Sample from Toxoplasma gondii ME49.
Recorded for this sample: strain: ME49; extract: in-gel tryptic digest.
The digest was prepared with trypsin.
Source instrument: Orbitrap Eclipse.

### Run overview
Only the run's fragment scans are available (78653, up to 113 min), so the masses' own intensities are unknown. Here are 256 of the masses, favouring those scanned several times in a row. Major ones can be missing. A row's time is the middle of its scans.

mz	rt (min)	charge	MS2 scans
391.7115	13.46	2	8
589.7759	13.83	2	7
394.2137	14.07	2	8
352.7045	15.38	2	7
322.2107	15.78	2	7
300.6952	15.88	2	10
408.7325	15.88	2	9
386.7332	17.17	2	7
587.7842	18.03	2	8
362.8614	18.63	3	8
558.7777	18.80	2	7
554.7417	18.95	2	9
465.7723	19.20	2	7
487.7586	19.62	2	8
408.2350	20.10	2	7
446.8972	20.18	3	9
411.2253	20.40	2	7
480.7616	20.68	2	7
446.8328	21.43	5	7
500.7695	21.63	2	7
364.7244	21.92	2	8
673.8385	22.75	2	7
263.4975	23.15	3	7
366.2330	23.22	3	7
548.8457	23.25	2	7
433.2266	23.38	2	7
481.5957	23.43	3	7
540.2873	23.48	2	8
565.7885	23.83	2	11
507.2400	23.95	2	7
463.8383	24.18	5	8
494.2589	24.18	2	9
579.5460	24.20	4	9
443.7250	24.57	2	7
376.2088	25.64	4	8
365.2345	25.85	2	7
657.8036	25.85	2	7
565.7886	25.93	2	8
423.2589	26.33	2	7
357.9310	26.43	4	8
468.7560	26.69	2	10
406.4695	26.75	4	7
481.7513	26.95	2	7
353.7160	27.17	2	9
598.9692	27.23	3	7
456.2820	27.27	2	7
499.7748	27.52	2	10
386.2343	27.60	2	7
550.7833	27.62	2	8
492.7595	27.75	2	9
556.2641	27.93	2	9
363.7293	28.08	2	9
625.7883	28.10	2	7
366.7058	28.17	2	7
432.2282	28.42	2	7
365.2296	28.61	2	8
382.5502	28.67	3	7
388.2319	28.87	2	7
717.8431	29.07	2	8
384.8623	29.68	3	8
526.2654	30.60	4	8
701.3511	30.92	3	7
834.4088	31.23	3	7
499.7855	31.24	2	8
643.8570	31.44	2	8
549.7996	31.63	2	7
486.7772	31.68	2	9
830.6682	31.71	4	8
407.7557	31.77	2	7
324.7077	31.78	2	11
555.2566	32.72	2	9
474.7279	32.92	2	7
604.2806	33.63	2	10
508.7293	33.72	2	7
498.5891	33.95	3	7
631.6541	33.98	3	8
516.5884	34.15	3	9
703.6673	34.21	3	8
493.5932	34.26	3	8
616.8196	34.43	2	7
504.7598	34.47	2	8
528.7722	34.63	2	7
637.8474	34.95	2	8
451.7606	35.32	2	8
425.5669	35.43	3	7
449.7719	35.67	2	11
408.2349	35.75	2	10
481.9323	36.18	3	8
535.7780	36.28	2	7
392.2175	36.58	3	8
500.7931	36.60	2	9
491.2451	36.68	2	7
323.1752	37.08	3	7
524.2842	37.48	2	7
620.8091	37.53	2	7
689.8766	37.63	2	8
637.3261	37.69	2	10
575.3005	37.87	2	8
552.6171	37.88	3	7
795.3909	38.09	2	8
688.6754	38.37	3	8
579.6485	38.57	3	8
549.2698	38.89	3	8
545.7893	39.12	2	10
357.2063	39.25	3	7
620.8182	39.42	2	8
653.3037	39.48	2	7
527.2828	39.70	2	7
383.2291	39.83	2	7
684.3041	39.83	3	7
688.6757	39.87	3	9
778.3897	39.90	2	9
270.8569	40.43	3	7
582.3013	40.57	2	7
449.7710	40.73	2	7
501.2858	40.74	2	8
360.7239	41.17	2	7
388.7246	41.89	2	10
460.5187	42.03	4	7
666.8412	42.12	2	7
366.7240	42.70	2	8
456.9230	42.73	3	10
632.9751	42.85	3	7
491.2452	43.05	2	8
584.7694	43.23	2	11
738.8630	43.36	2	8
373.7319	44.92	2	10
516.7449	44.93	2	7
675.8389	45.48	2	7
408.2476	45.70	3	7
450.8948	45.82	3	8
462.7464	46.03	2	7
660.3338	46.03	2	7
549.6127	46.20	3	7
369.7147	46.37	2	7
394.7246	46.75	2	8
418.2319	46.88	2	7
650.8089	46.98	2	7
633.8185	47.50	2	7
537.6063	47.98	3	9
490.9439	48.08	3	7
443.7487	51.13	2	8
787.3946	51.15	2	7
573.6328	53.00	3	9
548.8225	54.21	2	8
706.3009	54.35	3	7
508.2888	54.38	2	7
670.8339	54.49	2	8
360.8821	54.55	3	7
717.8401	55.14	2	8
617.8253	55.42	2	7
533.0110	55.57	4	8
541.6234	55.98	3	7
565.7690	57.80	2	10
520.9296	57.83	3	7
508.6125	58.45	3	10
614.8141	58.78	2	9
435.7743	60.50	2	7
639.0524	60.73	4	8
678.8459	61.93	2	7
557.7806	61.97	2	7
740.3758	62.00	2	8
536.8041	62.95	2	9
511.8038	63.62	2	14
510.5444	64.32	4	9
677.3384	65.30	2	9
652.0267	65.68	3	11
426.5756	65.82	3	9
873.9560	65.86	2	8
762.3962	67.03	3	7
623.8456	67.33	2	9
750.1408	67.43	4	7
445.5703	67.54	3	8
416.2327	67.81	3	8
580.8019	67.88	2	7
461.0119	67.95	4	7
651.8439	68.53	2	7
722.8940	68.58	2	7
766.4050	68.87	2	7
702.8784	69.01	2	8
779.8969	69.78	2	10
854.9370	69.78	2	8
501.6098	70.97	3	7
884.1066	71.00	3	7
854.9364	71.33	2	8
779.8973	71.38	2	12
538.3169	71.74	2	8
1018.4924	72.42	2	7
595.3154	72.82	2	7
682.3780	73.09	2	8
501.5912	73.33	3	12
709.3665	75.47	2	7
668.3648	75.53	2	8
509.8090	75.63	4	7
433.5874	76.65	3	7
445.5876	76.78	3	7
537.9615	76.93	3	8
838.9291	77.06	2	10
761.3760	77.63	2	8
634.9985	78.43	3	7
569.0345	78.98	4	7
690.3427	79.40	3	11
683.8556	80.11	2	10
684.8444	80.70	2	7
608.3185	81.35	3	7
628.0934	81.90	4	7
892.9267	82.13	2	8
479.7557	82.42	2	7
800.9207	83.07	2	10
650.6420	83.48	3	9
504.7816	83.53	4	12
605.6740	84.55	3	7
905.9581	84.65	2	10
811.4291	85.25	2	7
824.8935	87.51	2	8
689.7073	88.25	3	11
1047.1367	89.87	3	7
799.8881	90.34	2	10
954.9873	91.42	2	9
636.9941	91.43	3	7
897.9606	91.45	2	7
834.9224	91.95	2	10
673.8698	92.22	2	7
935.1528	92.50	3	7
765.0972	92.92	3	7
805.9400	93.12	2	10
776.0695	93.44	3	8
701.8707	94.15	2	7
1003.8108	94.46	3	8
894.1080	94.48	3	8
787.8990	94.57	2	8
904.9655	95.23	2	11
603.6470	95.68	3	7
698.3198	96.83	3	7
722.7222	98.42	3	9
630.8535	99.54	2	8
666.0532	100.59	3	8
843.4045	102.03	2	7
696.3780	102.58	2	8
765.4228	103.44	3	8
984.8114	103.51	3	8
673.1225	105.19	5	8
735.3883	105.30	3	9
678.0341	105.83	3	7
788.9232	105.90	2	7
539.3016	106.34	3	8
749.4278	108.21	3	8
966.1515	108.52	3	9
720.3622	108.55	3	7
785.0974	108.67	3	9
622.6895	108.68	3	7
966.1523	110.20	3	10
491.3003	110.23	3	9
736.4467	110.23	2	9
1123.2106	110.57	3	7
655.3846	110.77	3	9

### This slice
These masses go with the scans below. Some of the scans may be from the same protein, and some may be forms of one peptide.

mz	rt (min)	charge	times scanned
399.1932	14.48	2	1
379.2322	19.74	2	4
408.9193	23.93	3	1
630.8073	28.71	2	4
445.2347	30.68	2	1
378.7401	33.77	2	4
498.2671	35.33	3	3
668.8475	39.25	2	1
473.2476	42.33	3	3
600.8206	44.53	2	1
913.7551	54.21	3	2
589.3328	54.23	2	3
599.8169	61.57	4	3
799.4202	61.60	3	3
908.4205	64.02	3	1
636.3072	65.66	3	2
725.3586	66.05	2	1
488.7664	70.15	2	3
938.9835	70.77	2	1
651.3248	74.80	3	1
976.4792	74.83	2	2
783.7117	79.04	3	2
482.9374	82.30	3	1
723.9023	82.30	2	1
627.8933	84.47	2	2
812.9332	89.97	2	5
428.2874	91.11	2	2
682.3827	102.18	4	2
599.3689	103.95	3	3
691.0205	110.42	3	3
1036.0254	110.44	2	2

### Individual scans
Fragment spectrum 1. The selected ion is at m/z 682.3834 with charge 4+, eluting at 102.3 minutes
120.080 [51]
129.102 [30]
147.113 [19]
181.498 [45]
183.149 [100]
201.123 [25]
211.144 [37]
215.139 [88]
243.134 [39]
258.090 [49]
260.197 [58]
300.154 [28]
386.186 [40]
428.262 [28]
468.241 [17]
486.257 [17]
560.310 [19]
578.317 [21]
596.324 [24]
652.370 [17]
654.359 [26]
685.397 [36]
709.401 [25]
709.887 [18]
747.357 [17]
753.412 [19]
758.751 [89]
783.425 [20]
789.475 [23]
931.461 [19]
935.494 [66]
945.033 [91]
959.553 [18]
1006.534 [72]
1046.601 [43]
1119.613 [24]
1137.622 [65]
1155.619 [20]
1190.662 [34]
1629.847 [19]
Fragment ions:
mz,ion
147.113,y1
260.197,y2
685.397,y6
1006.534,y9
1119.613,y10
560.310,y10^2+
1190.662,y11
652.370,y12^2+
709.887,y13^2+
783.425,y14^2+
945.033,y17^2+
1137.622,y20^2+
758.751,y20^3+
243.134,b2
935.494,b8
129.102,y1-H2O
215.139,a2
183.149,internal-PL-CO
211.144,internal-PL
258.090,internal-PC(cam)
300.154,internal-DLA
386.186,internal-PC(cam)K
596.324,internal-PLPC(cam)K
120.080,imm F
Call: LEPLPC(cam)KPILFDLALASYGRPDLK
Estimated confidence: 0.90
Also possible: none found
Protein: Signal recognition particle subunit SRP68 (TGME49_258070, S8F3W3)

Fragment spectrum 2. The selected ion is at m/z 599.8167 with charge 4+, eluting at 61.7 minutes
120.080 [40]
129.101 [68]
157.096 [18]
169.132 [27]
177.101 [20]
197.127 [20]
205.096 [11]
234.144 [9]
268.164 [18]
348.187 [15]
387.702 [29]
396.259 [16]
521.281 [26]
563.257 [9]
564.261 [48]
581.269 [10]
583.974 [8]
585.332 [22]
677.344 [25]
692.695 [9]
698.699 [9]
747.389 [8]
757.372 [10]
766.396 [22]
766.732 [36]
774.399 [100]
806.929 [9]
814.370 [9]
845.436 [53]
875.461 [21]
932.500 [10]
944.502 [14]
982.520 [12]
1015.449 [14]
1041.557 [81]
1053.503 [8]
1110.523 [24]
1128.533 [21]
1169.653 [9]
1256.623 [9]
Fragment ions:
mz,ion
234.144,y2
348.187,y3
564.261,y5
677.344,y6
774.399,y7
387.702,y7^2+
845.436,y8
944.502,y9
1041.557,y10
521.281,y10^2+
1169.653,y11
585.332,y11^2+
806.929,y15^2+
875.461,y16^2+
583.974,y16^3+
982.520,y18^2+
747.389,y20^3+
766.396,y21^3+
157.096,b2
757.372,y7-NH3
129.101,a2
169.132,internal-PV-CO
177.101,internal-GF-CO
197.127,internal-PV
205.096,internal-GF
268.164,internal-PVA
396.259,internal-KPVA
120.080,imm F
766.732,y21^3+ 13C
Call: VGFETIHENSIKPVAPLSENSK
Estimated confidence: 0.99
Also possible: none found
Protein: Uncharacterized protein (TGME49_231410, A0A125YYF7)

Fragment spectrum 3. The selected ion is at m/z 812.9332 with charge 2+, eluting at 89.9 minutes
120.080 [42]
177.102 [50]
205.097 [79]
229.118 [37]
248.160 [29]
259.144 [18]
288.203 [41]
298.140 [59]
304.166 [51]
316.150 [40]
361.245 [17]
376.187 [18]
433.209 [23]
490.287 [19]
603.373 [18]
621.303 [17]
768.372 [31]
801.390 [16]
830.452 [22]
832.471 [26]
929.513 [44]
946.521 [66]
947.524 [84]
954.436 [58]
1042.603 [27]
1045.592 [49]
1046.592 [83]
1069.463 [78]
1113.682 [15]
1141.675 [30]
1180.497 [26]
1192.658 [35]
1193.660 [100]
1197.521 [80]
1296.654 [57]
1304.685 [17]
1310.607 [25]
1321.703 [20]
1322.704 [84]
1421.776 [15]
Fragment ions:
mz,ion
248.160,y2
361.245,y3
490.287,y4
603.373,y5
832.471,y7
946.521,y8
1045.592,y9
1192.658,y10
1321.703,y11
205.097,b2
304.166,b3
433.209,b4
1304.685,y11-NH3
177.102,a2
376.187,internal-FVE
120.080,imm F
Call: GFVEFVNTQLEITK
Estimated confidence: 0.99
Also possible: none found
Protein: Uncharacterized protein (TGME49_231410, A0A125YYF7)
Likely also present: RVGEIQFVLVPEGVLSTVHDSR, charge 3, m/z 813.11; its peaks: y7 801.390, b7 830.452, b9 1042.603, b10 1141.675, y12 1296.654

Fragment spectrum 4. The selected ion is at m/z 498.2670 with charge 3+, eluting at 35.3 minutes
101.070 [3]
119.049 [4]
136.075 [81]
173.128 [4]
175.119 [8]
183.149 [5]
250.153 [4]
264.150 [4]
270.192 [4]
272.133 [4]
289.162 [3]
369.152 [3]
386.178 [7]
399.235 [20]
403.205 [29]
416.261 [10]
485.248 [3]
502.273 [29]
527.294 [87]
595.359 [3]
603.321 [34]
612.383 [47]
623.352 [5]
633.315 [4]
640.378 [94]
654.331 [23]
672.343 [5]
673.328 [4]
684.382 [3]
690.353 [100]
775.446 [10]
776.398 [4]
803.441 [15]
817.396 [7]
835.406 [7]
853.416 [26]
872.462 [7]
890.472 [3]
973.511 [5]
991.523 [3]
Fragment ions:
mz,ion
175.119,y1
289.162,y2
403.205,y3
502.273,y4
603.321,y5
690.353,y6
853.416,y7
270.192,b2
399.235,b3
527.294,b4
264.150,b4^2+
640.378,b5
803.441,b6
890.472,b7
991.523,b8
272.133,y2-NH3
386.178,y3-NH3
485.248,y4-NH3
672.343,y6-H2O
673.328,y6-NH3
835.406,y7-H2O
623.352,b5-NH3
872.462,b7-H2O
973.511,b8-H2O
612.383,a5
775.446,a6
101.070,imm Q
136.075,imm Y
Call: RLEQLYSTVNNR
Estimated confidence: 0.99
Also possible: none found
Protein: Uncharacterized protein (TGME49_231410, A0A125YYF7)

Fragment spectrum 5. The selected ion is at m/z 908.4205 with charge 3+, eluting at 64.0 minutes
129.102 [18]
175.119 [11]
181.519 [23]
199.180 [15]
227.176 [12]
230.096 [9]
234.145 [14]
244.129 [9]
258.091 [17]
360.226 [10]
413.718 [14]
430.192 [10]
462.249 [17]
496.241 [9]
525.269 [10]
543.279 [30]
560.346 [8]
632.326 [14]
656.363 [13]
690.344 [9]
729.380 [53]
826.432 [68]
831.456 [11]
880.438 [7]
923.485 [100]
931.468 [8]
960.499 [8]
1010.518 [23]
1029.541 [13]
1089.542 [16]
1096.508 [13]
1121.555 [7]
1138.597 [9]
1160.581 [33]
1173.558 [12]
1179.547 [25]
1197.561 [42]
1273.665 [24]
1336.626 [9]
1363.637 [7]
Fragment ions:
mz,ion
234.145,y2
632.326,y6
729.380,y7
826.432,y8
413.718,y8^2+
923.485,y9
462.249,y9^2+
1010.518,y10
227.176,b2
880.438,b7
1096.508,b9
1197.561,b10
129.102,y1-H2O
1121.555,y11-NH3
1179.547,b10-H2O
199.180,a2
230.096,internal-PC(cam)-CO
258.091,internal-PC(cam)
496.241,internal-PPVSD
Call: LLENLC(cam)HSETPC(cam)MQSPPPPVSDSK
Estimated confidence: 0.90
Also possible: none found
Protein: Signal recognition particle subunit SRP68 (TGME49_258070, S8F3W3)

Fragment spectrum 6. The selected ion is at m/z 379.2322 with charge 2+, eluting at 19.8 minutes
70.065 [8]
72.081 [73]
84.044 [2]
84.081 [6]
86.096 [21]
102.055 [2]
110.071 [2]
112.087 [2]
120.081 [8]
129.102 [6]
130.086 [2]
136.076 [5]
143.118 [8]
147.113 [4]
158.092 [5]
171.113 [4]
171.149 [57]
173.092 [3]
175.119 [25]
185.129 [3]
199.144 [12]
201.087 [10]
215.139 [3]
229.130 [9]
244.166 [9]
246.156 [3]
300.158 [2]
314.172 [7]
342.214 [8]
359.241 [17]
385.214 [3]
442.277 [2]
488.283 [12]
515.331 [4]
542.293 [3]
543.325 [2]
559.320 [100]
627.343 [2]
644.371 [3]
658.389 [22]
Fragment ions:
mz,ion
175.119,y1
246.156,y2
359.241,y3
488.283,y4
559.320,y5
658.389,y6
199.144,b2
158.092,y1-NH3
229.130,y2-NH3
342.214,y3-NH3
542.293,y5-NH3
171.149,a2
143.118,internal-VA-CO
171.113,internal-VA
173.092,internal-AE-CO
185.129,internal-LA
201.087,internal-AE
300.158,internal-VAE
314.172,internal-AEL
72.081,imm V
84.044,imm E-H2O
86.096,imm L/I
102.055,imm E
112.087,imm R-NH3
Call: VVAELAR
Estimated confidence: 0.99
Also possible: none found
Protein: Signal recognition particle subunit SRP68 (TGME49_258070, S8F3W3)

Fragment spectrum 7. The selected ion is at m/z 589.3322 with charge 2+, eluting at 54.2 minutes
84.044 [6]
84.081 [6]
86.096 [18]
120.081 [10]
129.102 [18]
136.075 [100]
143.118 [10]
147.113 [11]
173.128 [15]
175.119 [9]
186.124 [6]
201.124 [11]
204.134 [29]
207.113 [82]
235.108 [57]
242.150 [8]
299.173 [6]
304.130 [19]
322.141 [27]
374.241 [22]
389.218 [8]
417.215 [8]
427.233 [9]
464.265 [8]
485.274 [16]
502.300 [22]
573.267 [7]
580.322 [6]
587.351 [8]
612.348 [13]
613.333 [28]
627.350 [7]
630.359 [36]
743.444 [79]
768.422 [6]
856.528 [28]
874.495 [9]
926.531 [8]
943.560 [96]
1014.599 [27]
Fragment ions:
mz,ion
147.113,y1
204.134,y2
374.241,y4
502.300,y5
630.359,y6
743.444,y7
856.528,y8
943.560,y9
1014.599,y10
235.108,b2
322.141,b3
129.102,y1-H2O
186.124,y2-H2O
485.274,y5-NH3
613.333,y6-NH3
926.531,y9-NH3
304.130,b3-H2O
417.215,b4-H2O
207.113,a2
173.128,internal-SL-CO
201.124,internal-SL
242.150,internal-LQ
299.173,internal-QGI
427.233,internal-LQQG
84.044,imm Q-NH3
84.081,imm K-NH3
86.096,imm L/I
136.075,imm Y
Call: YASLLQQGIGK
Estimated confidence: 0.99
Also possible: none found
Protein: Signal recognition particle subunit SRP68 (TGME49_258070, S8F3W3)

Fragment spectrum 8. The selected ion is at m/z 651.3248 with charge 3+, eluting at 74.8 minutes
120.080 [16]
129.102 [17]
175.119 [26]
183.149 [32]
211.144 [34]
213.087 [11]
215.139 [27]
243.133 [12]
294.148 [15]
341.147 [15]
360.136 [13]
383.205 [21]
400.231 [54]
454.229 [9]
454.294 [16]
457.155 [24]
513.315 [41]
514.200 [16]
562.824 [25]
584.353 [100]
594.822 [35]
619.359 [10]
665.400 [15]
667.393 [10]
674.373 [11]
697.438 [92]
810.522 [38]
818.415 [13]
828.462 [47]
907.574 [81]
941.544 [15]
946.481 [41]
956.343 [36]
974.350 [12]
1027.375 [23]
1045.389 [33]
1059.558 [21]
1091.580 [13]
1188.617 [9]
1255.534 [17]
Fragment ions:
mz,ion
175.119,y1
400.231,y3
513.315,y4
584.353,y5
697.438,y6
810.522,y7
907.574,y8
454.294,y8^2+
360.136,b4
974.350,b10
1045.389,b11
1255.534,b13
383.205,y3-NH3
956.343,b10-H2O
1027.375,b11-H2O
183.149,internal-PL-CO
211.144,internal-PL
213.087,internal-PD
457.155,internal-PDED
Call: AAGC(cam)PDEDASAPLLALPQR
Estimated confidence: 0.99
Also possible: none found
Protein: Signal recognition particle subunit SRP68 (TGME49_258070, S8F3W3)

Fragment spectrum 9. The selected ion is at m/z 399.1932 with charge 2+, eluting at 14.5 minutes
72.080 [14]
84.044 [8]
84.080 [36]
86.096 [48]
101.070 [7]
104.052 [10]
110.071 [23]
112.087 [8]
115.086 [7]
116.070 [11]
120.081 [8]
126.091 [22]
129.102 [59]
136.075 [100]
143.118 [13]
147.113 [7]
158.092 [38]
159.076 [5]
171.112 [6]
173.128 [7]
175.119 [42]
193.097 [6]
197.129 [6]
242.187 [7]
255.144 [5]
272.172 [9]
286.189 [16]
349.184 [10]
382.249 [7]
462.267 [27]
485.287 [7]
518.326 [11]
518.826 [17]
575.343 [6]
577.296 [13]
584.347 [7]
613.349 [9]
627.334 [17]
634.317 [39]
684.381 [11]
Fragment ions:
mz,ion
175.119,y1
349.184,y3
462.267,y4
577.296,y5
634.317,y6
158.092,y1-NH3
193.097,a2
86.096,imm L/I
112.087,imm R-NH3
136.075,imm Y
Call: YGDLSSR
Estimated confidence: 0.99
Also possible: none found
Protein: Signal recognition particle subunit SRP68 (TGME49_258070, S8F3W3)

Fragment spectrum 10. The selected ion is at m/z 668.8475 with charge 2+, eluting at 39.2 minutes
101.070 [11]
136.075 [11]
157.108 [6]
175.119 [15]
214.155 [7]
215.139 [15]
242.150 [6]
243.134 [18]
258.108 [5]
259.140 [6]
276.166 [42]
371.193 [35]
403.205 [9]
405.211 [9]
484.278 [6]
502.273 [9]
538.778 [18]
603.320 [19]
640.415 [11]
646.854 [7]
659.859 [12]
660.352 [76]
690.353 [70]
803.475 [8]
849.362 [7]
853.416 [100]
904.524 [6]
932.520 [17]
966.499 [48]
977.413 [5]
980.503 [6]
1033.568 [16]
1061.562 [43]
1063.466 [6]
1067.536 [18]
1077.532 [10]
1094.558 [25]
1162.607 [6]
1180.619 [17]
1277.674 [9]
Against scan 4, this peptide measures about 156.10 Da lighter. The peaks in common include scan 4's y1, y3, y4, y5, y6 and y7. Moved by the same mass: that scan's b3 to 243.134 (b2 here), b4 to 371.193 (b3 here), b5 to 484.278 (b4 here).
Fragment ions:
mz,ion
175.119,y1
403.205,y3
502.273,y4
603.320,y5
690.353,y6
853.416,y7
966.499,y8
1094.558,y9
243.134,b2
371.193,b3
484.278,b4
157.108,y1-H2O
1077.532,y9-NH3
538.778,y9-H2O^2+
215.139,a2
214.155,internal-QL-CO
242.150,internal-QL
258.108,internal-EQ
405.211,internal-QLY
101.070,imm Q
136.075,imm Y
Call: LEQLYSTVNNR
Estimated confidence: 0.99
Also possible: none found
Protein: Uncharacterized protein (TGME49_231410, A0A125YYF7)

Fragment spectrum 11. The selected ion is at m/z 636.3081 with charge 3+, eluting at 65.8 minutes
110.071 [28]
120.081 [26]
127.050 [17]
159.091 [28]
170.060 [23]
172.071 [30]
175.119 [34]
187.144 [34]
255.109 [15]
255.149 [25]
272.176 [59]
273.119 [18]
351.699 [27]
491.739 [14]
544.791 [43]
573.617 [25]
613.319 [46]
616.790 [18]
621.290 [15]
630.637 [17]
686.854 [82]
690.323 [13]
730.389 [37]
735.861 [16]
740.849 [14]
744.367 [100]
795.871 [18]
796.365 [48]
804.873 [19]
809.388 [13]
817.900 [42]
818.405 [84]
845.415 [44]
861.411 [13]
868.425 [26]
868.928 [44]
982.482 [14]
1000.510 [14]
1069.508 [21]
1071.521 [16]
Fragment ions:
mz,ion
175.119,y1
351.699,y5^2+
544.791,y9^2+
613.319,y10^2+
686.854,y11^2+
744.367,y12^2+
817.900,y13^2+
868.425,y14^2+
172.071,b2
273.119,b3
1000.510,y8-NH3
735.861,y12-NH3^2+
809.388,y13-NH3^2+
255.109,b3-H2O
630.637,parent-NH3^3+
110.071,imm H
120.081,imm F
868.928,y14^2+ 13C
Call: GNTFDFHALSDEELRR
Estimated confidence: 0.99
Also possible: none found
Protein: Uncharacterized protein (TGME49_231410, A0A125YYF7)

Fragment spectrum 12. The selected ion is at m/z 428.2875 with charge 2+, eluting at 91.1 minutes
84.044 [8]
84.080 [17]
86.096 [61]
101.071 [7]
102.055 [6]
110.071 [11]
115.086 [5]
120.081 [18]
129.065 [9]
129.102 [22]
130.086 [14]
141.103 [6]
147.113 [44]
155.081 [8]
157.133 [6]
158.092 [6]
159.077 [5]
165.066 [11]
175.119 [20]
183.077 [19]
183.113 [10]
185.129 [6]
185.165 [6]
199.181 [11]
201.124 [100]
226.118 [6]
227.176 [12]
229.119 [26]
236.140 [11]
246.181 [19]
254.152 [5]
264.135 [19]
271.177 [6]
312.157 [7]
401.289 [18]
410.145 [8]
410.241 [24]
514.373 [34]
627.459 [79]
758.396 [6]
Fragment ions:
mz,ion
175.119,y1
401.289,y3
514.373,y4
627.459,y5
229.119,b2
158.092,y1-NH3
271.177,y2-NH3
201.124,a2
199.181,internal-IL-CO
227.176,internal-IL
86.096,imm L/I
Call: DILLLLR
Estimated confidence: 0.98
Also possible: none found
Protein: Signal recognition particle subunit SRP68 (TGME49_258070, S8F3W3)

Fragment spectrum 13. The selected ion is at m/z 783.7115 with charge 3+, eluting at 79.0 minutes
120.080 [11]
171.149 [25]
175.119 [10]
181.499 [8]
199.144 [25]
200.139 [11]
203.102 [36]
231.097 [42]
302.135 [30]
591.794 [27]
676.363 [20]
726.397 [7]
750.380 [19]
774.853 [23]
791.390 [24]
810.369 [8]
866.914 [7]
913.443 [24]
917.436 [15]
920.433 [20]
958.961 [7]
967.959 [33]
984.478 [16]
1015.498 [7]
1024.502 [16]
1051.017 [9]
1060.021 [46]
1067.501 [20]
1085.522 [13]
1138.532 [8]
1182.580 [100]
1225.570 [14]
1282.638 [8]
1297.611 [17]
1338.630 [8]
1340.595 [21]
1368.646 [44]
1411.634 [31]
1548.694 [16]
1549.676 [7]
Fragment ions:
mz,ion
175.119,y1
676.363,y6
791.390,y7
920.433,y8
1067.501,y9
1138.532,y10
1225.570,y11
1340.595,y12
1411.634,y13
1548.694,y14
774.853,y14^2+
810.369,y15^2+
866.914,y16^2+
917.436,y17^2+
967.959,y18^2+
1024.502,y19^2+
1060.021,y20^2+
231.097,b2
302.135,b3
1282.638,b13
958.961,y18-H2O^2+
1015.498,y19-H2O^2+
1051.017,y20-H2O^2+
203.102,a2
120.080,imm F
Call: TEALTTLAHADSAFEDSTLAER
Estimated confidence: 0.99
Also possible: none found
Protein: Signal recognition particle subunit SRP68 (TGME49_258070, S8F3W3)
Likely also present: VVADPTAYGEIFER, charge 2, m/z 783.89; its peaks: b2 199.144, y6 750.380, y7 913.443, y8 984.478, y9 1085.522, y10 1182.580, y11 1297.611, y12 1368.646

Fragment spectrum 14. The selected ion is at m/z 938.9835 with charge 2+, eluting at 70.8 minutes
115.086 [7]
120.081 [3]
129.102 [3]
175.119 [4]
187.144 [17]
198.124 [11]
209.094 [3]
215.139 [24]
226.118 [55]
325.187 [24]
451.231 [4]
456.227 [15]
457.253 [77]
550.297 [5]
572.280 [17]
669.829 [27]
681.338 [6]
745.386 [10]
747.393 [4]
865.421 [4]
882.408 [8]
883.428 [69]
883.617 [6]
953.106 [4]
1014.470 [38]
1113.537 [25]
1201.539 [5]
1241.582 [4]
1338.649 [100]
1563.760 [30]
Fragment ions:
mz,ion
175.119,y1
457.253,y4
572.280,y5
883.428,y8
1014.470,y9
1113.537,y10
1338.649,y12
669.829,y12^2+
1563.760,y14
215.139,b2
865.421,y8-H2O
187.144,a2
198.124,internal-PQ-CO
226.118,internal-PQ
325.187,internal-VPQ
451.231,internal-PQPQ
456.227,internal-PQVM
550.297,internal-PQPQV
681.338,internal-PQPQVM
Call: TLVPQPQVMPVDDPQGR
Estimated confidence: 0.99
Also possible: none found
Protein: Signal recognition particle subunit SRP68 (TGME49_258070, S8F3W3)

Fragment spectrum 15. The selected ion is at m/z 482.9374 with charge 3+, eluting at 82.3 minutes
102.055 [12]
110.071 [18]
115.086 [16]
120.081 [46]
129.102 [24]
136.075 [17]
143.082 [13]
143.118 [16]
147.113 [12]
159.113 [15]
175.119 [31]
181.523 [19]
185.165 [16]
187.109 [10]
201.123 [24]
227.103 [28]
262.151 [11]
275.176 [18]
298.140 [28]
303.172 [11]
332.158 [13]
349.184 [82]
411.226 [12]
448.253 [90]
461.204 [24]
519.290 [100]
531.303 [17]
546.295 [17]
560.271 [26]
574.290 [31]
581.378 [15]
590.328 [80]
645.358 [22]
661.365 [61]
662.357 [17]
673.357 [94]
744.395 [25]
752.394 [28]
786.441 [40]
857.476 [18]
Fragment ions:
mz,ion
175.119,y1
262.151,y2
349.184,y3
448.253,y4
519.290,y5
590.328,y6
661.365,y7
411.226,b4
574.290,b5
673.357,b6
786.441,b7
857.476,b8
332.158,y3-NH3
546.295,a5
645.358,a6
115.086,internal-AA-CO
143.082,internal-AA
159.113,internal-VS-CO
187.109,internal-VS
227.103,internal-PE
298.140,internal-PEA
461.204,internal-PEAY
560.271,internal-PEAYV
102.055,imm E
136.075,imm Y
Call: LPEAYVLAAAVSSR
Estimated confidence: 0.99
Also possible: none found
Protein: Signal recognition particle subunit SRP68 (TGME49_258070, S8F3W3)

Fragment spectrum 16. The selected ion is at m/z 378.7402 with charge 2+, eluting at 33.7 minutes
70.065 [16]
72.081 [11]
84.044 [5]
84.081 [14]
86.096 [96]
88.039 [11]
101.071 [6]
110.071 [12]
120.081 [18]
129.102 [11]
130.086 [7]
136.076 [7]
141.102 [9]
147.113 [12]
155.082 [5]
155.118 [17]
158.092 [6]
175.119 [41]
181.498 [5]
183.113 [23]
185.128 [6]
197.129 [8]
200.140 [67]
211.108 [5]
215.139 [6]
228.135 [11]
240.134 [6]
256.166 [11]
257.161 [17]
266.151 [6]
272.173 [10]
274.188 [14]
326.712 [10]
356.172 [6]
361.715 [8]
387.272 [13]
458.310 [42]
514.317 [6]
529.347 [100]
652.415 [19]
Fragment ions:
mz,ion
175.119,y1
274.188,y2
387.272,y3
458.310,y4
529.347,y5
228.135,b2
158.092,y1-NH3
257.161,y2-NH3
211.108,b2-NH3
200.140,a2
185.128,internal-LA
256.166,internal-LAA
72.081,imm V
86.096,imm L/I
Call: NLAAIVR
Estimated confidence: 0.99
Also possible: none found
Protein: Signal recognition particle subunit SRP68 (TGME49_258070, S8F3W3)

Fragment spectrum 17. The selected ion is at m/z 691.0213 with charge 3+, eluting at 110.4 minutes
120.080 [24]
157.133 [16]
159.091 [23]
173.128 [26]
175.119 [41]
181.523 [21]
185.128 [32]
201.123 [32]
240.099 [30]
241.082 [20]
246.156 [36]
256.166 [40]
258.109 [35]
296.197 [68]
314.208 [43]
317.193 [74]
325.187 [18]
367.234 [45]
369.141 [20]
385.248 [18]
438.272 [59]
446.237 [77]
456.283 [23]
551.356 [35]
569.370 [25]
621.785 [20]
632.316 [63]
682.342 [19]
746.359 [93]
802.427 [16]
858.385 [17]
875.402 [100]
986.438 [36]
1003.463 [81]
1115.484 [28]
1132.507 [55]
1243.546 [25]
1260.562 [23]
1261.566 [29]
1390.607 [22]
Fragment ions:
mz,ion
175.119,y1
246.156,y2
317.193,y3
446.237,y4
632.316,y5
746.359,y6
875.402,y7
1003.463,y8
1132.507,y9
1260.562,y10
201.123,b2
314.208,b3
569.370,b6
986.438,y8-NH3
1115.484,y9-NH3
1243.546,y10-NH3
621.785,y10-H2O^2+
296.197,b3-H2O
551.356,b6-H2O
173.128,a2
157.133,internal-LA-CO
185.128,internal-LA
240.099,internal-EQ-H2O
256.166,internal-LAA
258.109,internal-EQ
385.248,internal-SILA
159.091,imm W
1261.566,y10 13C
Call: LSILAALEQEQENWEAAR
Estimated confidence: 0.99
Also possible: none found
Protein: Signal recognition particle subunit SRP68 (TGME49_258070, S8F3W3)

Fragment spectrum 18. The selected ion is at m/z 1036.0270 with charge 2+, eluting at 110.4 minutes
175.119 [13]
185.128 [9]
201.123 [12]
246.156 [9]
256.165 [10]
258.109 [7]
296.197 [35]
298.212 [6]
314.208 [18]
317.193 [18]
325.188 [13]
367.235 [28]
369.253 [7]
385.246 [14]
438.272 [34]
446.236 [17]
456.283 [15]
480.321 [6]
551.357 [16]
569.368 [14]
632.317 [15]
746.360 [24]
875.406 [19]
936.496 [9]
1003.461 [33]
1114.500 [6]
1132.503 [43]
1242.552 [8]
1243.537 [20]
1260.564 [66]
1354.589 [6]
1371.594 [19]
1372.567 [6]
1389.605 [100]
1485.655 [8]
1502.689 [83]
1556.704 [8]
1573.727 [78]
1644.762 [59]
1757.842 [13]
The same neutral mass as scan 17, at another charge and at about the same time. Recurring here: that scan's y3, y4, y5, y6, y7, y8, y9 and y10.
Fragment ions:
mz,ion
175.119,y1
246.156,y2
317.193,y3
446.236,y4
632.317,y5
746.360,y6
875.406,y7
1003.461,y8
1132.503,y9
1260.564,y10
1389.605,y11
1502.689,y12
1573.727,y13
1644.762,y14
1757.842,y15
201.123,b2
314.208,b3
569.368,b6
1114.500,y9-H2O
1242.552,y10-H2O
1243.537,y10-NH3
1371.594,y11-H2O
1372.567,y11-NH3
1485.655,y12-NH3
1556.704,y13-NH3
296.197,b3-H2O
480.321,b5-H2O
551.357,b6-H2O
185.128,internal-LA
256.165,internal-LAA
258.109,internal-EQ
298.212,internal-ILA
369.253,internal-ILAA
385.246,internal-SILA
Call: LSILAALEQEQENWEAAR
Estimated confidence: 0.99
Also possible: none found
Protein: Signal recognition particle subunit SRP68 (TGME49_258070, S8F3W3)

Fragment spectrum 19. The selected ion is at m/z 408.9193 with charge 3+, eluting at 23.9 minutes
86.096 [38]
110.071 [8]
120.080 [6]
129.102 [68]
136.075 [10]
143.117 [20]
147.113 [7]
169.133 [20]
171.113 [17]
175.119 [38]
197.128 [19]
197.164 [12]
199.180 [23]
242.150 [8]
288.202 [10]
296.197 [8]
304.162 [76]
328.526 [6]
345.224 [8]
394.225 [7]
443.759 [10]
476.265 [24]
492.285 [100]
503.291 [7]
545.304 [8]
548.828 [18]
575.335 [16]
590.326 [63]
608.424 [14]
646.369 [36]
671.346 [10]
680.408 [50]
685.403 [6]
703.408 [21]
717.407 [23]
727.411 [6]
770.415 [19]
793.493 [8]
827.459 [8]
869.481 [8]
Fragment ions:
mz,ion
175.119,y1
304.162,y2
394.225,y6^2+
443.759,y7^2+
492.285,y8^2+
328.526,y8^3+
548.828,y9^2+
671.346,y5-NH3
770.415,y6-NH3
869.481,y7-NH3
296.197,internal-PVV
680.408,internal-PVVIRD
86.096,imm L/I
Call: KLPVVIRDER
Estimated confidence: 0.99
Also possible: none found
Protein: Signal recognition particle subunit SRP68 (TGME49_258070, S8F3W3)

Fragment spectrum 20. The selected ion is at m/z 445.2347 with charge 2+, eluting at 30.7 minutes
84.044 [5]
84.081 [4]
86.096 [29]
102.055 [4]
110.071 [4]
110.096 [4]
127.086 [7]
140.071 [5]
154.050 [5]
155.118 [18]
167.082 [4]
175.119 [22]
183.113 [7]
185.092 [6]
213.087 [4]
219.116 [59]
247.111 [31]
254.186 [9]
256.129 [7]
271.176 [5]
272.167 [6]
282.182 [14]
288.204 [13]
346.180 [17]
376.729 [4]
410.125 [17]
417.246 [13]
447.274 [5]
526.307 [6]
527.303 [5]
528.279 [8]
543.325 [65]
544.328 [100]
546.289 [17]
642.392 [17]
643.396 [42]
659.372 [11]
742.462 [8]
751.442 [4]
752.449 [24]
Fragment ions:
mz,ion
175.119,y1
288.204,y2
417.246,y3
546.289,y4
659.372,y5
271.176,y2-NH3
528.279,y4-H2O
213.087,b2-H2O
102.055,a1
84.044,imm E-H2O
86.096,imm L/I
Call: ETLEELR
Estimated confidence: 0.99
Also possible: none found
Protein: Signal recognition particle subunit SRP68 (TGME49_258070, S8F3W3)

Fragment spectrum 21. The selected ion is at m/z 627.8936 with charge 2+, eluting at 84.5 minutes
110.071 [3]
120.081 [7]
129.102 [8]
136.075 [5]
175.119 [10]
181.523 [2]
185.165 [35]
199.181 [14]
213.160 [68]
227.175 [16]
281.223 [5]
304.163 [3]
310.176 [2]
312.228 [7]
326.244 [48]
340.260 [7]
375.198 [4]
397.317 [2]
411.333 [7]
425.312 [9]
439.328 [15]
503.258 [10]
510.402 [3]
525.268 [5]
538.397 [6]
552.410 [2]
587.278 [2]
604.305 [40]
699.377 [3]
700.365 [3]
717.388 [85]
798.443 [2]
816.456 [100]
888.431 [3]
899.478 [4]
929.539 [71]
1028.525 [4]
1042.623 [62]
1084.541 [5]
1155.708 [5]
Fragment ions:
mz,ion
175.119,y1
304.163,y2
375.198,y3
503.258,y4
604.305,y5
717.388,y6
816.456,y7
929.539,y8
1042.623,y9
1155.708,y10
213.160,b2
326.244,b3
439.328,b4
538.397,b5
587.278,y5-NH3
699.377,y6-H2O
700.365,y6-NH3
798.443,y7-H2O
185.165,a2
411.333,a4
510.402,a5
199.181,internal-LL-CO
227.175,internal-LL
340.260,internal-LLL
Call: VLLLVLTQAER
Estimated confidence: 0.99
Also possible: none found
Protein: Signal recognition particle subunit SRP68 (TGME49_258070, S8F3W3)

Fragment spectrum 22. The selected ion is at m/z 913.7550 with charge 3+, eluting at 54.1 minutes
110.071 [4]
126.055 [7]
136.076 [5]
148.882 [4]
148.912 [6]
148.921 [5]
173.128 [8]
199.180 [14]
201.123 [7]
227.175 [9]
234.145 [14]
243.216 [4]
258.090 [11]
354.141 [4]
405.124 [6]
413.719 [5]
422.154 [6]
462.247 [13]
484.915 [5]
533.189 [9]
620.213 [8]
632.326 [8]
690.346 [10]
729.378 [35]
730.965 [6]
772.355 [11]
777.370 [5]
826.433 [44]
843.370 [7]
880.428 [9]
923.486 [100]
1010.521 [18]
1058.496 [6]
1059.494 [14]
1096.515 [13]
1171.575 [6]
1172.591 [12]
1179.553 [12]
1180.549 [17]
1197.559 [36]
Against scan 5, this peptide measures about 16.00 Da heavier. Shared peaks include that scan's y2, y6, y7, y8, y8^2+, y9, y9^2+ and y10.
Fragment ions:
mz,ion
234.145,y2
632.326,y6
729.378,y7
826.433,y8
413.719,y8^2+
923.486,y9
462.247,y9^2+
1010.521,y10
227.175,b2
880.428,b7
1096.515,b9
1197.559,b10
1179.553,b10-H2O
199.180,a2
258.090,internal-PC(cam)
354.141,internal-HSE
405.124,internal-PC(cam)M(ox)
533.189,internal-PC(cam)M(ox)Q
110.071,imm H
1180.549,b10-H2O 13C
Call: LLENLC(cam)HSETPC(cam)M(ox)QSPPPPVSDSK
Estimated confidence: 0.90
Also possible: none found
Protein: Signal recognition particle subunit SRP68 (TGME49_258070, S8F3W3)

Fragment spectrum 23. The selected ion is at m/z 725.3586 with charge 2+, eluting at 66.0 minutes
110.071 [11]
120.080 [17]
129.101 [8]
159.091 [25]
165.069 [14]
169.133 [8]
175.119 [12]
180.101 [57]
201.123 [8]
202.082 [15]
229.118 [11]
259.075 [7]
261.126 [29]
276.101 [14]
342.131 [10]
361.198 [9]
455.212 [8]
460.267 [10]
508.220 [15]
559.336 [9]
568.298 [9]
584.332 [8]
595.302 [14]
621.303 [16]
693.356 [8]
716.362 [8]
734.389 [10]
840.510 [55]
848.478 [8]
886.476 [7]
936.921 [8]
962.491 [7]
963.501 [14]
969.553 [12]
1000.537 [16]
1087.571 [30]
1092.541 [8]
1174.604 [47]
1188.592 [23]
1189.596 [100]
Fragment ions:
mz,ion
175.119,y1
361.198,y2
460.267,y3
559.336,y4
840.510,y7
1000.537,y8
1087.571,y9
1174.604,y10
276.101,b2
259.075,b2-NH3
693.356,parent-CH4SO^2+
159.091,imm W
Call: M(ox)QSSC(cam)PALVVWR
Estimated confidence: 0.90
Also possible: none found
Protein: Signal recognition particle subunit SRP68 (TGME49_258070, S8F3W3)

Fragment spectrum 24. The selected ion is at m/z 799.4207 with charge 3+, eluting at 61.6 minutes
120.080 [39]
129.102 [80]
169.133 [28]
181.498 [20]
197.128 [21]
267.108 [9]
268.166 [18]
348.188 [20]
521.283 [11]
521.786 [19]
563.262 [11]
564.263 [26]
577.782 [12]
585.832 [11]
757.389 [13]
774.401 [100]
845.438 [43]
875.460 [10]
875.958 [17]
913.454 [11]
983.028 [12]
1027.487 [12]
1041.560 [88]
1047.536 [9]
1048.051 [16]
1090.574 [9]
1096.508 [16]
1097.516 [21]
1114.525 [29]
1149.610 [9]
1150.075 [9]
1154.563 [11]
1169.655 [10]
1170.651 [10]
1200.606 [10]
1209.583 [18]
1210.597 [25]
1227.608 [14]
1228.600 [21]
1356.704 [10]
The same neutral mass as scan 2, at another charge and at about the same time. The peaks in common include scan 2's y3, y5, y7, y8, y10, y10^2+, y11 and y16^2+.
Fragment ions:
mz,ion
348.188,y3
564.263,y5
774.401,y7
845.438,y8
1041.560,y10
521.283,y10^2+
1169.655,y11
875.460,y16^2+
1027.487,b9
1114.525,b10
1227.608,b11
1096.508,b10-H2O
1209.583,b11-H2O
129.102,a2
169.133,internal-PV-CO
197.128,internal-PV
267.108,internal-HE
268.166,internal-PVA
120.080,imm F
875.958,y16^2+ 13C
1097.516,b10-H2O 13C
1170.651,y11 13C
1210.597,b11-H2O 13C
Call: VGFETIHENSIKPVAPLSENSK
Estimated confidence: 0.90
Also possible: none found
Protein: Uncharacterized protein (TGME49_231410, A0A125YYF7)

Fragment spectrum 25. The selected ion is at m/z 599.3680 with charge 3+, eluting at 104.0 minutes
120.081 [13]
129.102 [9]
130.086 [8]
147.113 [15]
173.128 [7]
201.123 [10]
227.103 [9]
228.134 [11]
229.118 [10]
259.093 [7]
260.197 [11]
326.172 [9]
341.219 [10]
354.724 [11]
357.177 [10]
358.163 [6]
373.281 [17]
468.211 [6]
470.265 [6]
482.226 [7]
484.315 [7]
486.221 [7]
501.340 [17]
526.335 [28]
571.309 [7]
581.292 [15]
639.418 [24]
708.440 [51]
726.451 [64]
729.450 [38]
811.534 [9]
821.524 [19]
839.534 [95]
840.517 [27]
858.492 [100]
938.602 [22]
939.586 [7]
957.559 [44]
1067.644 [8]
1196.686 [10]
Fragment ions:
mz,ion
147.113,y1
260.197,y2
373.281,y3
501.340,y4
729.450,y6
858.492,y7
957.559,y8
526.335,b6
639.418,b7
726.451,b8
839.534,b9
938.602,b10
1067.644,b11
1196.686,b12
129.102,y1-H2O
130.086,y1-NH3
484.315,y4-NH3
708.440,b8-H2O
354.724,b8-H2O^2+
821.524,b9-H2O
811.534,a9
173.128,internal-LS-CO
201.123,internal-LS
228.134,internal-VQ
229.118,internal-VE
259.093,internal-EE
341.219,internal-VQL
357.177,internal-EVQ
358.163,internal-VEE
486.221,internal-EEVQ
Call: KGVLGALSLVEEVQLLK
Estimated confidence: 0.99
Also possible: none found
Protein: Signal recognition particle subunit SRP68 (TGME49_258070, S8F3W3)

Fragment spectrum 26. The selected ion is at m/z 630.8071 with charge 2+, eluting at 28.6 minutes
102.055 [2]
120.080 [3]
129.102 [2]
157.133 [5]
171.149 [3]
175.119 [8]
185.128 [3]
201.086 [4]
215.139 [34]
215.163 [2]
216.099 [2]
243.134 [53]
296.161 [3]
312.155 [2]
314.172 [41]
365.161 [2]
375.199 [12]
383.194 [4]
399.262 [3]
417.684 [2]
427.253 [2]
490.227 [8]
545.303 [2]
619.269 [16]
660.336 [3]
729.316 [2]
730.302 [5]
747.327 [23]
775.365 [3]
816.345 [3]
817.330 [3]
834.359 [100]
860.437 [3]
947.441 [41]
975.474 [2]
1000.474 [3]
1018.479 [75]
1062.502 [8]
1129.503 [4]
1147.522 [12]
Fragment ions:
mz,ion
175.119,y1
375.199,y3
490.227,y4
619.269,y5
747.327,y6
834.359,y7
417.684,y7^2+
947.441,y8
1018.479,y9
1147.522,y10
243.134,b2
314.172,b3
427.253,b4
729.316,y6-H2O
730.302,y6-NH3
365.161,y6-H2O^2+
816.345,y7-H2O
817.330,y7-NH3
1000.474,y9-H2O
1129.503,y10-H2O
296.161,b3-H2O
215.139,a2
399.262,a4
157.133,internal-AL-CO
185.128,internal-AL
201.086,internal-EA
216.099,internal-SQ
102.055,imm E
Call: LEALSQEDAER
Estimated confidence: 0.99
Also possible: none found
Protein: Signal recognition particle subunit SRP68 (TGME49_258070, S8F3W3)

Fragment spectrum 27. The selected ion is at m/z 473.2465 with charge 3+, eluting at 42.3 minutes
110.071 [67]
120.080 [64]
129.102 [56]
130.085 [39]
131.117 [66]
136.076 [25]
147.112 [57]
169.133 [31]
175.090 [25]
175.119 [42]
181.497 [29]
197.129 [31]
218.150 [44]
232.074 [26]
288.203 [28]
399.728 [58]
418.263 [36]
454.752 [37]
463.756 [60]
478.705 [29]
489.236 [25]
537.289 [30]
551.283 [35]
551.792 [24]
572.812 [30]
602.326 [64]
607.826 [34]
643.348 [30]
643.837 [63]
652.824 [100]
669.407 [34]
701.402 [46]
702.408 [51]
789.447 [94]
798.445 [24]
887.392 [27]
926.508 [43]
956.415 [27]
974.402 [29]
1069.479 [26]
Fragment ions:
mz,ion
147.112,y1
218.150,y2
418.263,y4
702.408,y8
789.447,y9
926.508,y10
463.756,y10^2+
537.289,y11^2+
572.812,y12^2+
652.824,y13^2+
129.102,y1-H2O
130.085,y1-NH3
454.752,y10-H2O^2+
1069.479,b11-H2O
232.074,internal-C(cam)A
110.071,imm H
120.080,imm F
Call: LC(cam)AFHSGGVASLAK
Estimated confidence: 0.99
Also possible: none found
Protein: Signal recognition particle subunit SRP68 (TGME49_258070, S8F3W3)

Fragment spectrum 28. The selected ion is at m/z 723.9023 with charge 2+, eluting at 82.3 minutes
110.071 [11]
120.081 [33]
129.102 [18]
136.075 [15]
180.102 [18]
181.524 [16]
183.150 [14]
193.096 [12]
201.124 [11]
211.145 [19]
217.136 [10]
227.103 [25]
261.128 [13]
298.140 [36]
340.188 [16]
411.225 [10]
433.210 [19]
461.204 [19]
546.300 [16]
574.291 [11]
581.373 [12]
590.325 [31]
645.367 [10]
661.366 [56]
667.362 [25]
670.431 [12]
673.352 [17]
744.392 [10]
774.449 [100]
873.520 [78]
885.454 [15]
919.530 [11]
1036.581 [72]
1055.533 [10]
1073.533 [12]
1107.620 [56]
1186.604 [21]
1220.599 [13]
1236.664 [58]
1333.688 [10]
The same neutral mass as scan 15, in a different charge state and at about the same time. Recurring here: that scan's b4, b5, b6, y6 and y7.
Fragment ions:
mz,ion
590.325,y6
661.366,y7
774.449,y8
873.520,y9
1036.581,y10
1107.620,y11
1236.664,y12
667.362,y13^2+
211.145,b2
340.188,b3
411.225,b4
574.291,b5
673.352,b6
183.150,a2
645.367,a6
227.103,internal-PE
298.140,internal-PEA
461.204,internal-PEAY
136.075,imm Y
Call: LPEAYVLAAAVSSR
Estimated confidence: 0.99
Also possible: none found
Protein: Signal recognition particle subunit SRP68 (TGME49_258070, S8F3W3)

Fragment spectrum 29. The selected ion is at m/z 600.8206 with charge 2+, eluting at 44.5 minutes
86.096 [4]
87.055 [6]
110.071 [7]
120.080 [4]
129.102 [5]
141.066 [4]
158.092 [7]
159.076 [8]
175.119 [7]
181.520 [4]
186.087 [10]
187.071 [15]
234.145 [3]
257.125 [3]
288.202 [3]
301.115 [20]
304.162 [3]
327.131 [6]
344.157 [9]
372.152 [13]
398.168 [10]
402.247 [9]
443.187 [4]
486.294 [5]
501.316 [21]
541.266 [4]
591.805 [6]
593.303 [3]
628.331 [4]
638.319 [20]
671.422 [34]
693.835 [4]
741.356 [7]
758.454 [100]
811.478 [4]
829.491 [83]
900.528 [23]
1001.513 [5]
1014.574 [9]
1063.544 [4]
Fragment ions:
mz,ion
175.119,y1
288.202,y2
402.247,y3
501.316,y4
671.422,y6
758.454,y7
829.491,y8
900.528,y9
1014.574,y10
187.071,b2
301.115,b3
372.152,b4
443.187,b5
158.092,y1-NH3
811.478,y8-H2O
159.076,a2
344.157,a4
186.087,internal-NA
257.125,internal-NAA
86.096,imm L/I
87.055,imm N
Call: GENAASAVVNLR
Estimated confidence: 0.99
Also possible: none found
Protein: Signal recognition particle subunit SRP68 (TGME49_258070, S8F3W3)

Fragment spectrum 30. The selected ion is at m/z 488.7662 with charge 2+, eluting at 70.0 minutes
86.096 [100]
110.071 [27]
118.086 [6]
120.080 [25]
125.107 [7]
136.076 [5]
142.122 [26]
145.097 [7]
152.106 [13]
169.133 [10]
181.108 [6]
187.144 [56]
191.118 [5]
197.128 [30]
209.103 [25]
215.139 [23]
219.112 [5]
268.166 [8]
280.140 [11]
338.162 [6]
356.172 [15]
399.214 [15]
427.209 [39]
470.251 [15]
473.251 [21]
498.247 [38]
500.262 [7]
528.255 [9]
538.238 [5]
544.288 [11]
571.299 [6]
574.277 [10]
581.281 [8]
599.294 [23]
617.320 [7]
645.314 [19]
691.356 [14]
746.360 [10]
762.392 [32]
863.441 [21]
Fragment ions:
mz,ion
118.086,y1
473.251,y4
544.288,y5
691.356,y6
762.392,y7
863.441,y8
215.139,b2
197.128,b2-H2O
268.166,b3-H2O
187.144,a2
181.108,internal-AH-CO
191.118,internal-AF-CO
209.103,internal-AH
219.112,internal-AF
280.140,internal-AHA
356.172,internal-FAH
427.209,internal-AFAH
86.096,imm L/I
110.071,imm H
120.080,imm F
Call: LTAFAHAFV
Estimated confidence: 0.99
Also possible: none found
Protein: Uncharacterized protein (TGME49_231410, A0A125YYF7)

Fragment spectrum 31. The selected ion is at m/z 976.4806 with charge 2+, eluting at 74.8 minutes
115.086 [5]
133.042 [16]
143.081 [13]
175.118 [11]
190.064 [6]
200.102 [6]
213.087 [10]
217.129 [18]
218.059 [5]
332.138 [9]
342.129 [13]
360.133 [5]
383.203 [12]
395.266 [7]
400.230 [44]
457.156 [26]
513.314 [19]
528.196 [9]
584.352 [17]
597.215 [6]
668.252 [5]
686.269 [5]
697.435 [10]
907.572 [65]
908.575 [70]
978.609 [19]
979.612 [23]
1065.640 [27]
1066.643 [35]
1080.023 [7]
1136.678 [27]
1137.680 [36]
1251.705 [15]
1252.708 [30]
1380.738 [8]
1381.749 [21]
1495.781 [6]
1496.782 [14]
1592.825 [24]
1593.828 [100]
Same neutral mass as scan 8, at another charge and at about the same time. Shared peaks include that scan's b4, y1, y3, y4, y5, y6 and y8.
Fragment ions:
mz,ion
175.118,y1
400.230,y3
513.314,y4
584.352,y5
697.435,y6
907.572,y8
978.609,y9
1065.640,y10
1136.678,y11
1251.705,y12
1380.738,y13
1495.781,y14
1592.825,y15
143.081,b2
200.102,b3
360.133,b4
383.203,y3-NH3
115.086,a2
332.138,a4
190.064,internal-GC(cam)-CO
213.087,internal-PD
218.059,internal-GC(cam)
342.129,internal-PDE
395.266,internal-APLL
457.156,internal-PDED
528.196,internal-PDEDA
133.042,imm C(cam)
908.575,y8 13C
979.612,y9 13C
1066.643,y10 13C
1137.680,y11 13C
Call: AAGC(cam)PDEDASAPLLALPQR
Estimated confidence: 0.99
Also possible: none found
Protein: Signal recognition particle subunit SRP68 (TGME49_258070, S8F3W3)

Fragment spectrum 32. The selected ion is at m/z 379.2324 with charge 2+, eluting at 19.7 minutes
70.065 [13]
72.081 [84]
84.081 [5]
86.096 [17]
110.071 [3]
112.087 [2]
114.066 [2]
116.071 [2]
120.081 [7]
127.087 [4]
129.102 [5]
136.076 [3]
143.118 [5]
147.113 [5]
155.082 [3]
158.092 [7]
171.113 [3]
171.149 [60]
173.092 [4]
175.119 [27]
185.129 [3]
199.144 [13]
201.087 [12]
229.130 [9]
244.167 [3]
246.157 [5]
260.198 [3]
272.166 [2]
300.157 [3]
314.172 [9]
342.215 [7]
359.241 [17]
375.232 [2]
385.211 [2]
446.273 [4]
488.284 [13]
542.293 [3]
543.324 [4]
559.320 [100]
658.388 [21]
Same precursor as scan 6 and at about the same time. Recurring here: scan 6's b2, y1, y2, y3, y4, y5 and y6.
Fragment ions:
mz,ion
175.119,y1
246.157,y2
359.241,y3
488.284,y4
559.320,y5
658.388,y6
199.144,b2
158.092,y1-NH3
229.130,y2-NH3
342.215,y3-NH3
542.293,y5-NH3
171.149,a2
143.118,internal-VA-CO
171.113,internal-VA
173.092,internal-AE-CO
185.129,internal-LA
201.087,internal-AE
300.157,internal-VAE
314.172,internal-AEL
385.211,internal-AELA
72.081,imm V
86.096,imm L/I
112.087,imm R-NH3
Call: VVAELAR
Estimated confidence: 0.99
Also possible: none found
Protein: Signal recognition particle subunit SRP68 (TGME49_258070, S8F3W3)

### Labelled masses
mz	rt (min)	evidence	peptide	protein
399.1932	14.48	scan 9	YGDLSSR	Signal recognition particle subunit SRP68 (S8F3W3)
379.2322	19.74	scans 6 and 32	VVAELAR	Signal recognition particle subunit SRP68 (S8F3W3)
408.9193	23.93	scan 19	KLPVVIRDER	Signal recognition particle subunit SRP68 (S8F3W3)
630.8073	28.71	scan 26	LEALSQEDAER	Signal recognition particle subunit SRP68 (S8F3W3)
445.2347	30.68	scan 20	ETLEELR	Signal recognition particle subunit SRP68 (S8F3W3)
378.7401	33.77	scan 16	NLAAIVR	Signal recognition particle subunit SRP68 (S8F3W3)
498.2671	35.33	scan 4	RLEQLYSTVNNR	Uncharacterized protein (A0A125YYF7)
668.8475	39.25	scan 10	LEQLYSTVNNR	Uncharacterized protein (A0A125YYF7)
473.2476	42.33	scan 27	LC(cam)AFHSGGVASLAK	Signal recognition particle subunit SRP68 (S8F3W3)
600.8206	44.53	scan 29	GENAASAVVNLR	Signal recognition particle subunit SRP68 (S8F3W3)
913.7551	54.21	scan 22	LLENLC(cam)HSETPC(cam)M(ox)QSPPPPVSDSK	Signal recognition particle subunit SRP68 (S8F3W3)
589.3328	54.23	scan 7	YASLLQQGIGK	Signal recognition particle subunit SRP68 (S8F3W3)
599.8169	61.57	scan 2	VGFETIHENSIKPVAPLSENSK	Uncharacterized protein (A0A125YYF7)
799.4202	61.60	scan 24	VGFETIHENSIKPVAPLSENSK	Uncharacterized protein (A0A125YYF7)
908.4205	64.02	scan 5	LLENLC(cam)HSETPC(cam)MQSPPPPVSDSK	Signal recognition particle subunit SRP68 (S8F3W3)
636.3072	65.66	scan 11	GNTFDFHALSDEELRR	Uncharacterized protein (A0A125YYF7)
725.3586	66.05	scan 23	M(ox)QSSC(cam)PALVVWR	Signal recognition particle subunit SRP68 (S8F3W3)
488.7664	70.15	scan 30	LTAFAHAFV	Uncharacterized protein (A0A125YYF7)
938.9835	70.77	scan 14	TLVPQPQVMPVDDPQGR	Signal recognition particle subunit SRP68 (S8F3W3)
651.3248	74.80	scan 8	AAGC(cam)PDEDASAPLLALPQR	Signal recognition particle subunit SRP68 (S8F3W3)
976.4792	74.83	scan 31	AAGC(cam)PDEDASAPLLALPQR	Signal recognition particle subunit SRP68 (S8F3W3)
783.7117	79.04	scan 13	TEALTTLAHADSAFEDSTLAER	Signal recognition particle subunit SRP68 (S8F3W3)
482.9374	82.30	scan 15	LPEAYVLAAAVSSR	Signal recognition particle subunit SRP68 (S8F3W3)
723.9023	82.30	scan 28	LPEAYVLAAAVSSR	Signal recognition particle subunit SRP68 (S8F3W3)
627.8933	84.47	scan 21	VLLLVLTQAER	Signal recognition particle subunit SRP68 (S8F3W3)
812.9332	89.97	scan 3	GFVEFVNTQLEITK	Uncharacterized protein (A0A125YYF7)
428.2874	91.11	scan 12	DILLLLR	Signal recognition particle subunit SRP68 (S8F3W3)
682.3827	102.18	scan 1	LEPLPC(cam)KPILFDLALASYGRPDLK	Signal recognition particle subunit SRP68 (S8F3W3)
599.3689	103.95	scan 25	KGVLGALSLVEEVQLLK	Signal recognition particle subunit SRP68 (S8F3W3)
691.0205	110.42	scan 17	LSILAALEQEQENWEAAR	Signal recognition particle subunit SRP68 (S8F3W3)
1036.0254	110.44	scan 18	LSILAALEQEQENWEAAR	Signal recognition particle subunit SRP68 (S8F3W3)

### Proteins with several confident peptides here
- Scans 1, 5, 6, 7, 8, 9, 12, 13, 14, 15, 16, 17, 18, 19, 20, 21, 22, 23, 25, 26, 27, 28, 29, 31 and 32: 20 peptides of Signal recognition particle subunit SRP68 (TGME49_258070, S8F3W3). These scans cover residues 70-90, 100-111, 129-152, 219-243, 276-289, 307-318, 331-380, 385-391, 431-437, 468-478, 518-531, 534-550, 561-567, 573-579, 584-602 and 633-656 of its 678 residues.
- Scans 2, 3, 4, 10, 11, 24 and 30: 6 peptides of Uncharacterized protein (TGME49_231410, A0A125YYF7). These scans cover residues 493-555 and 563-571 of its 571 residues.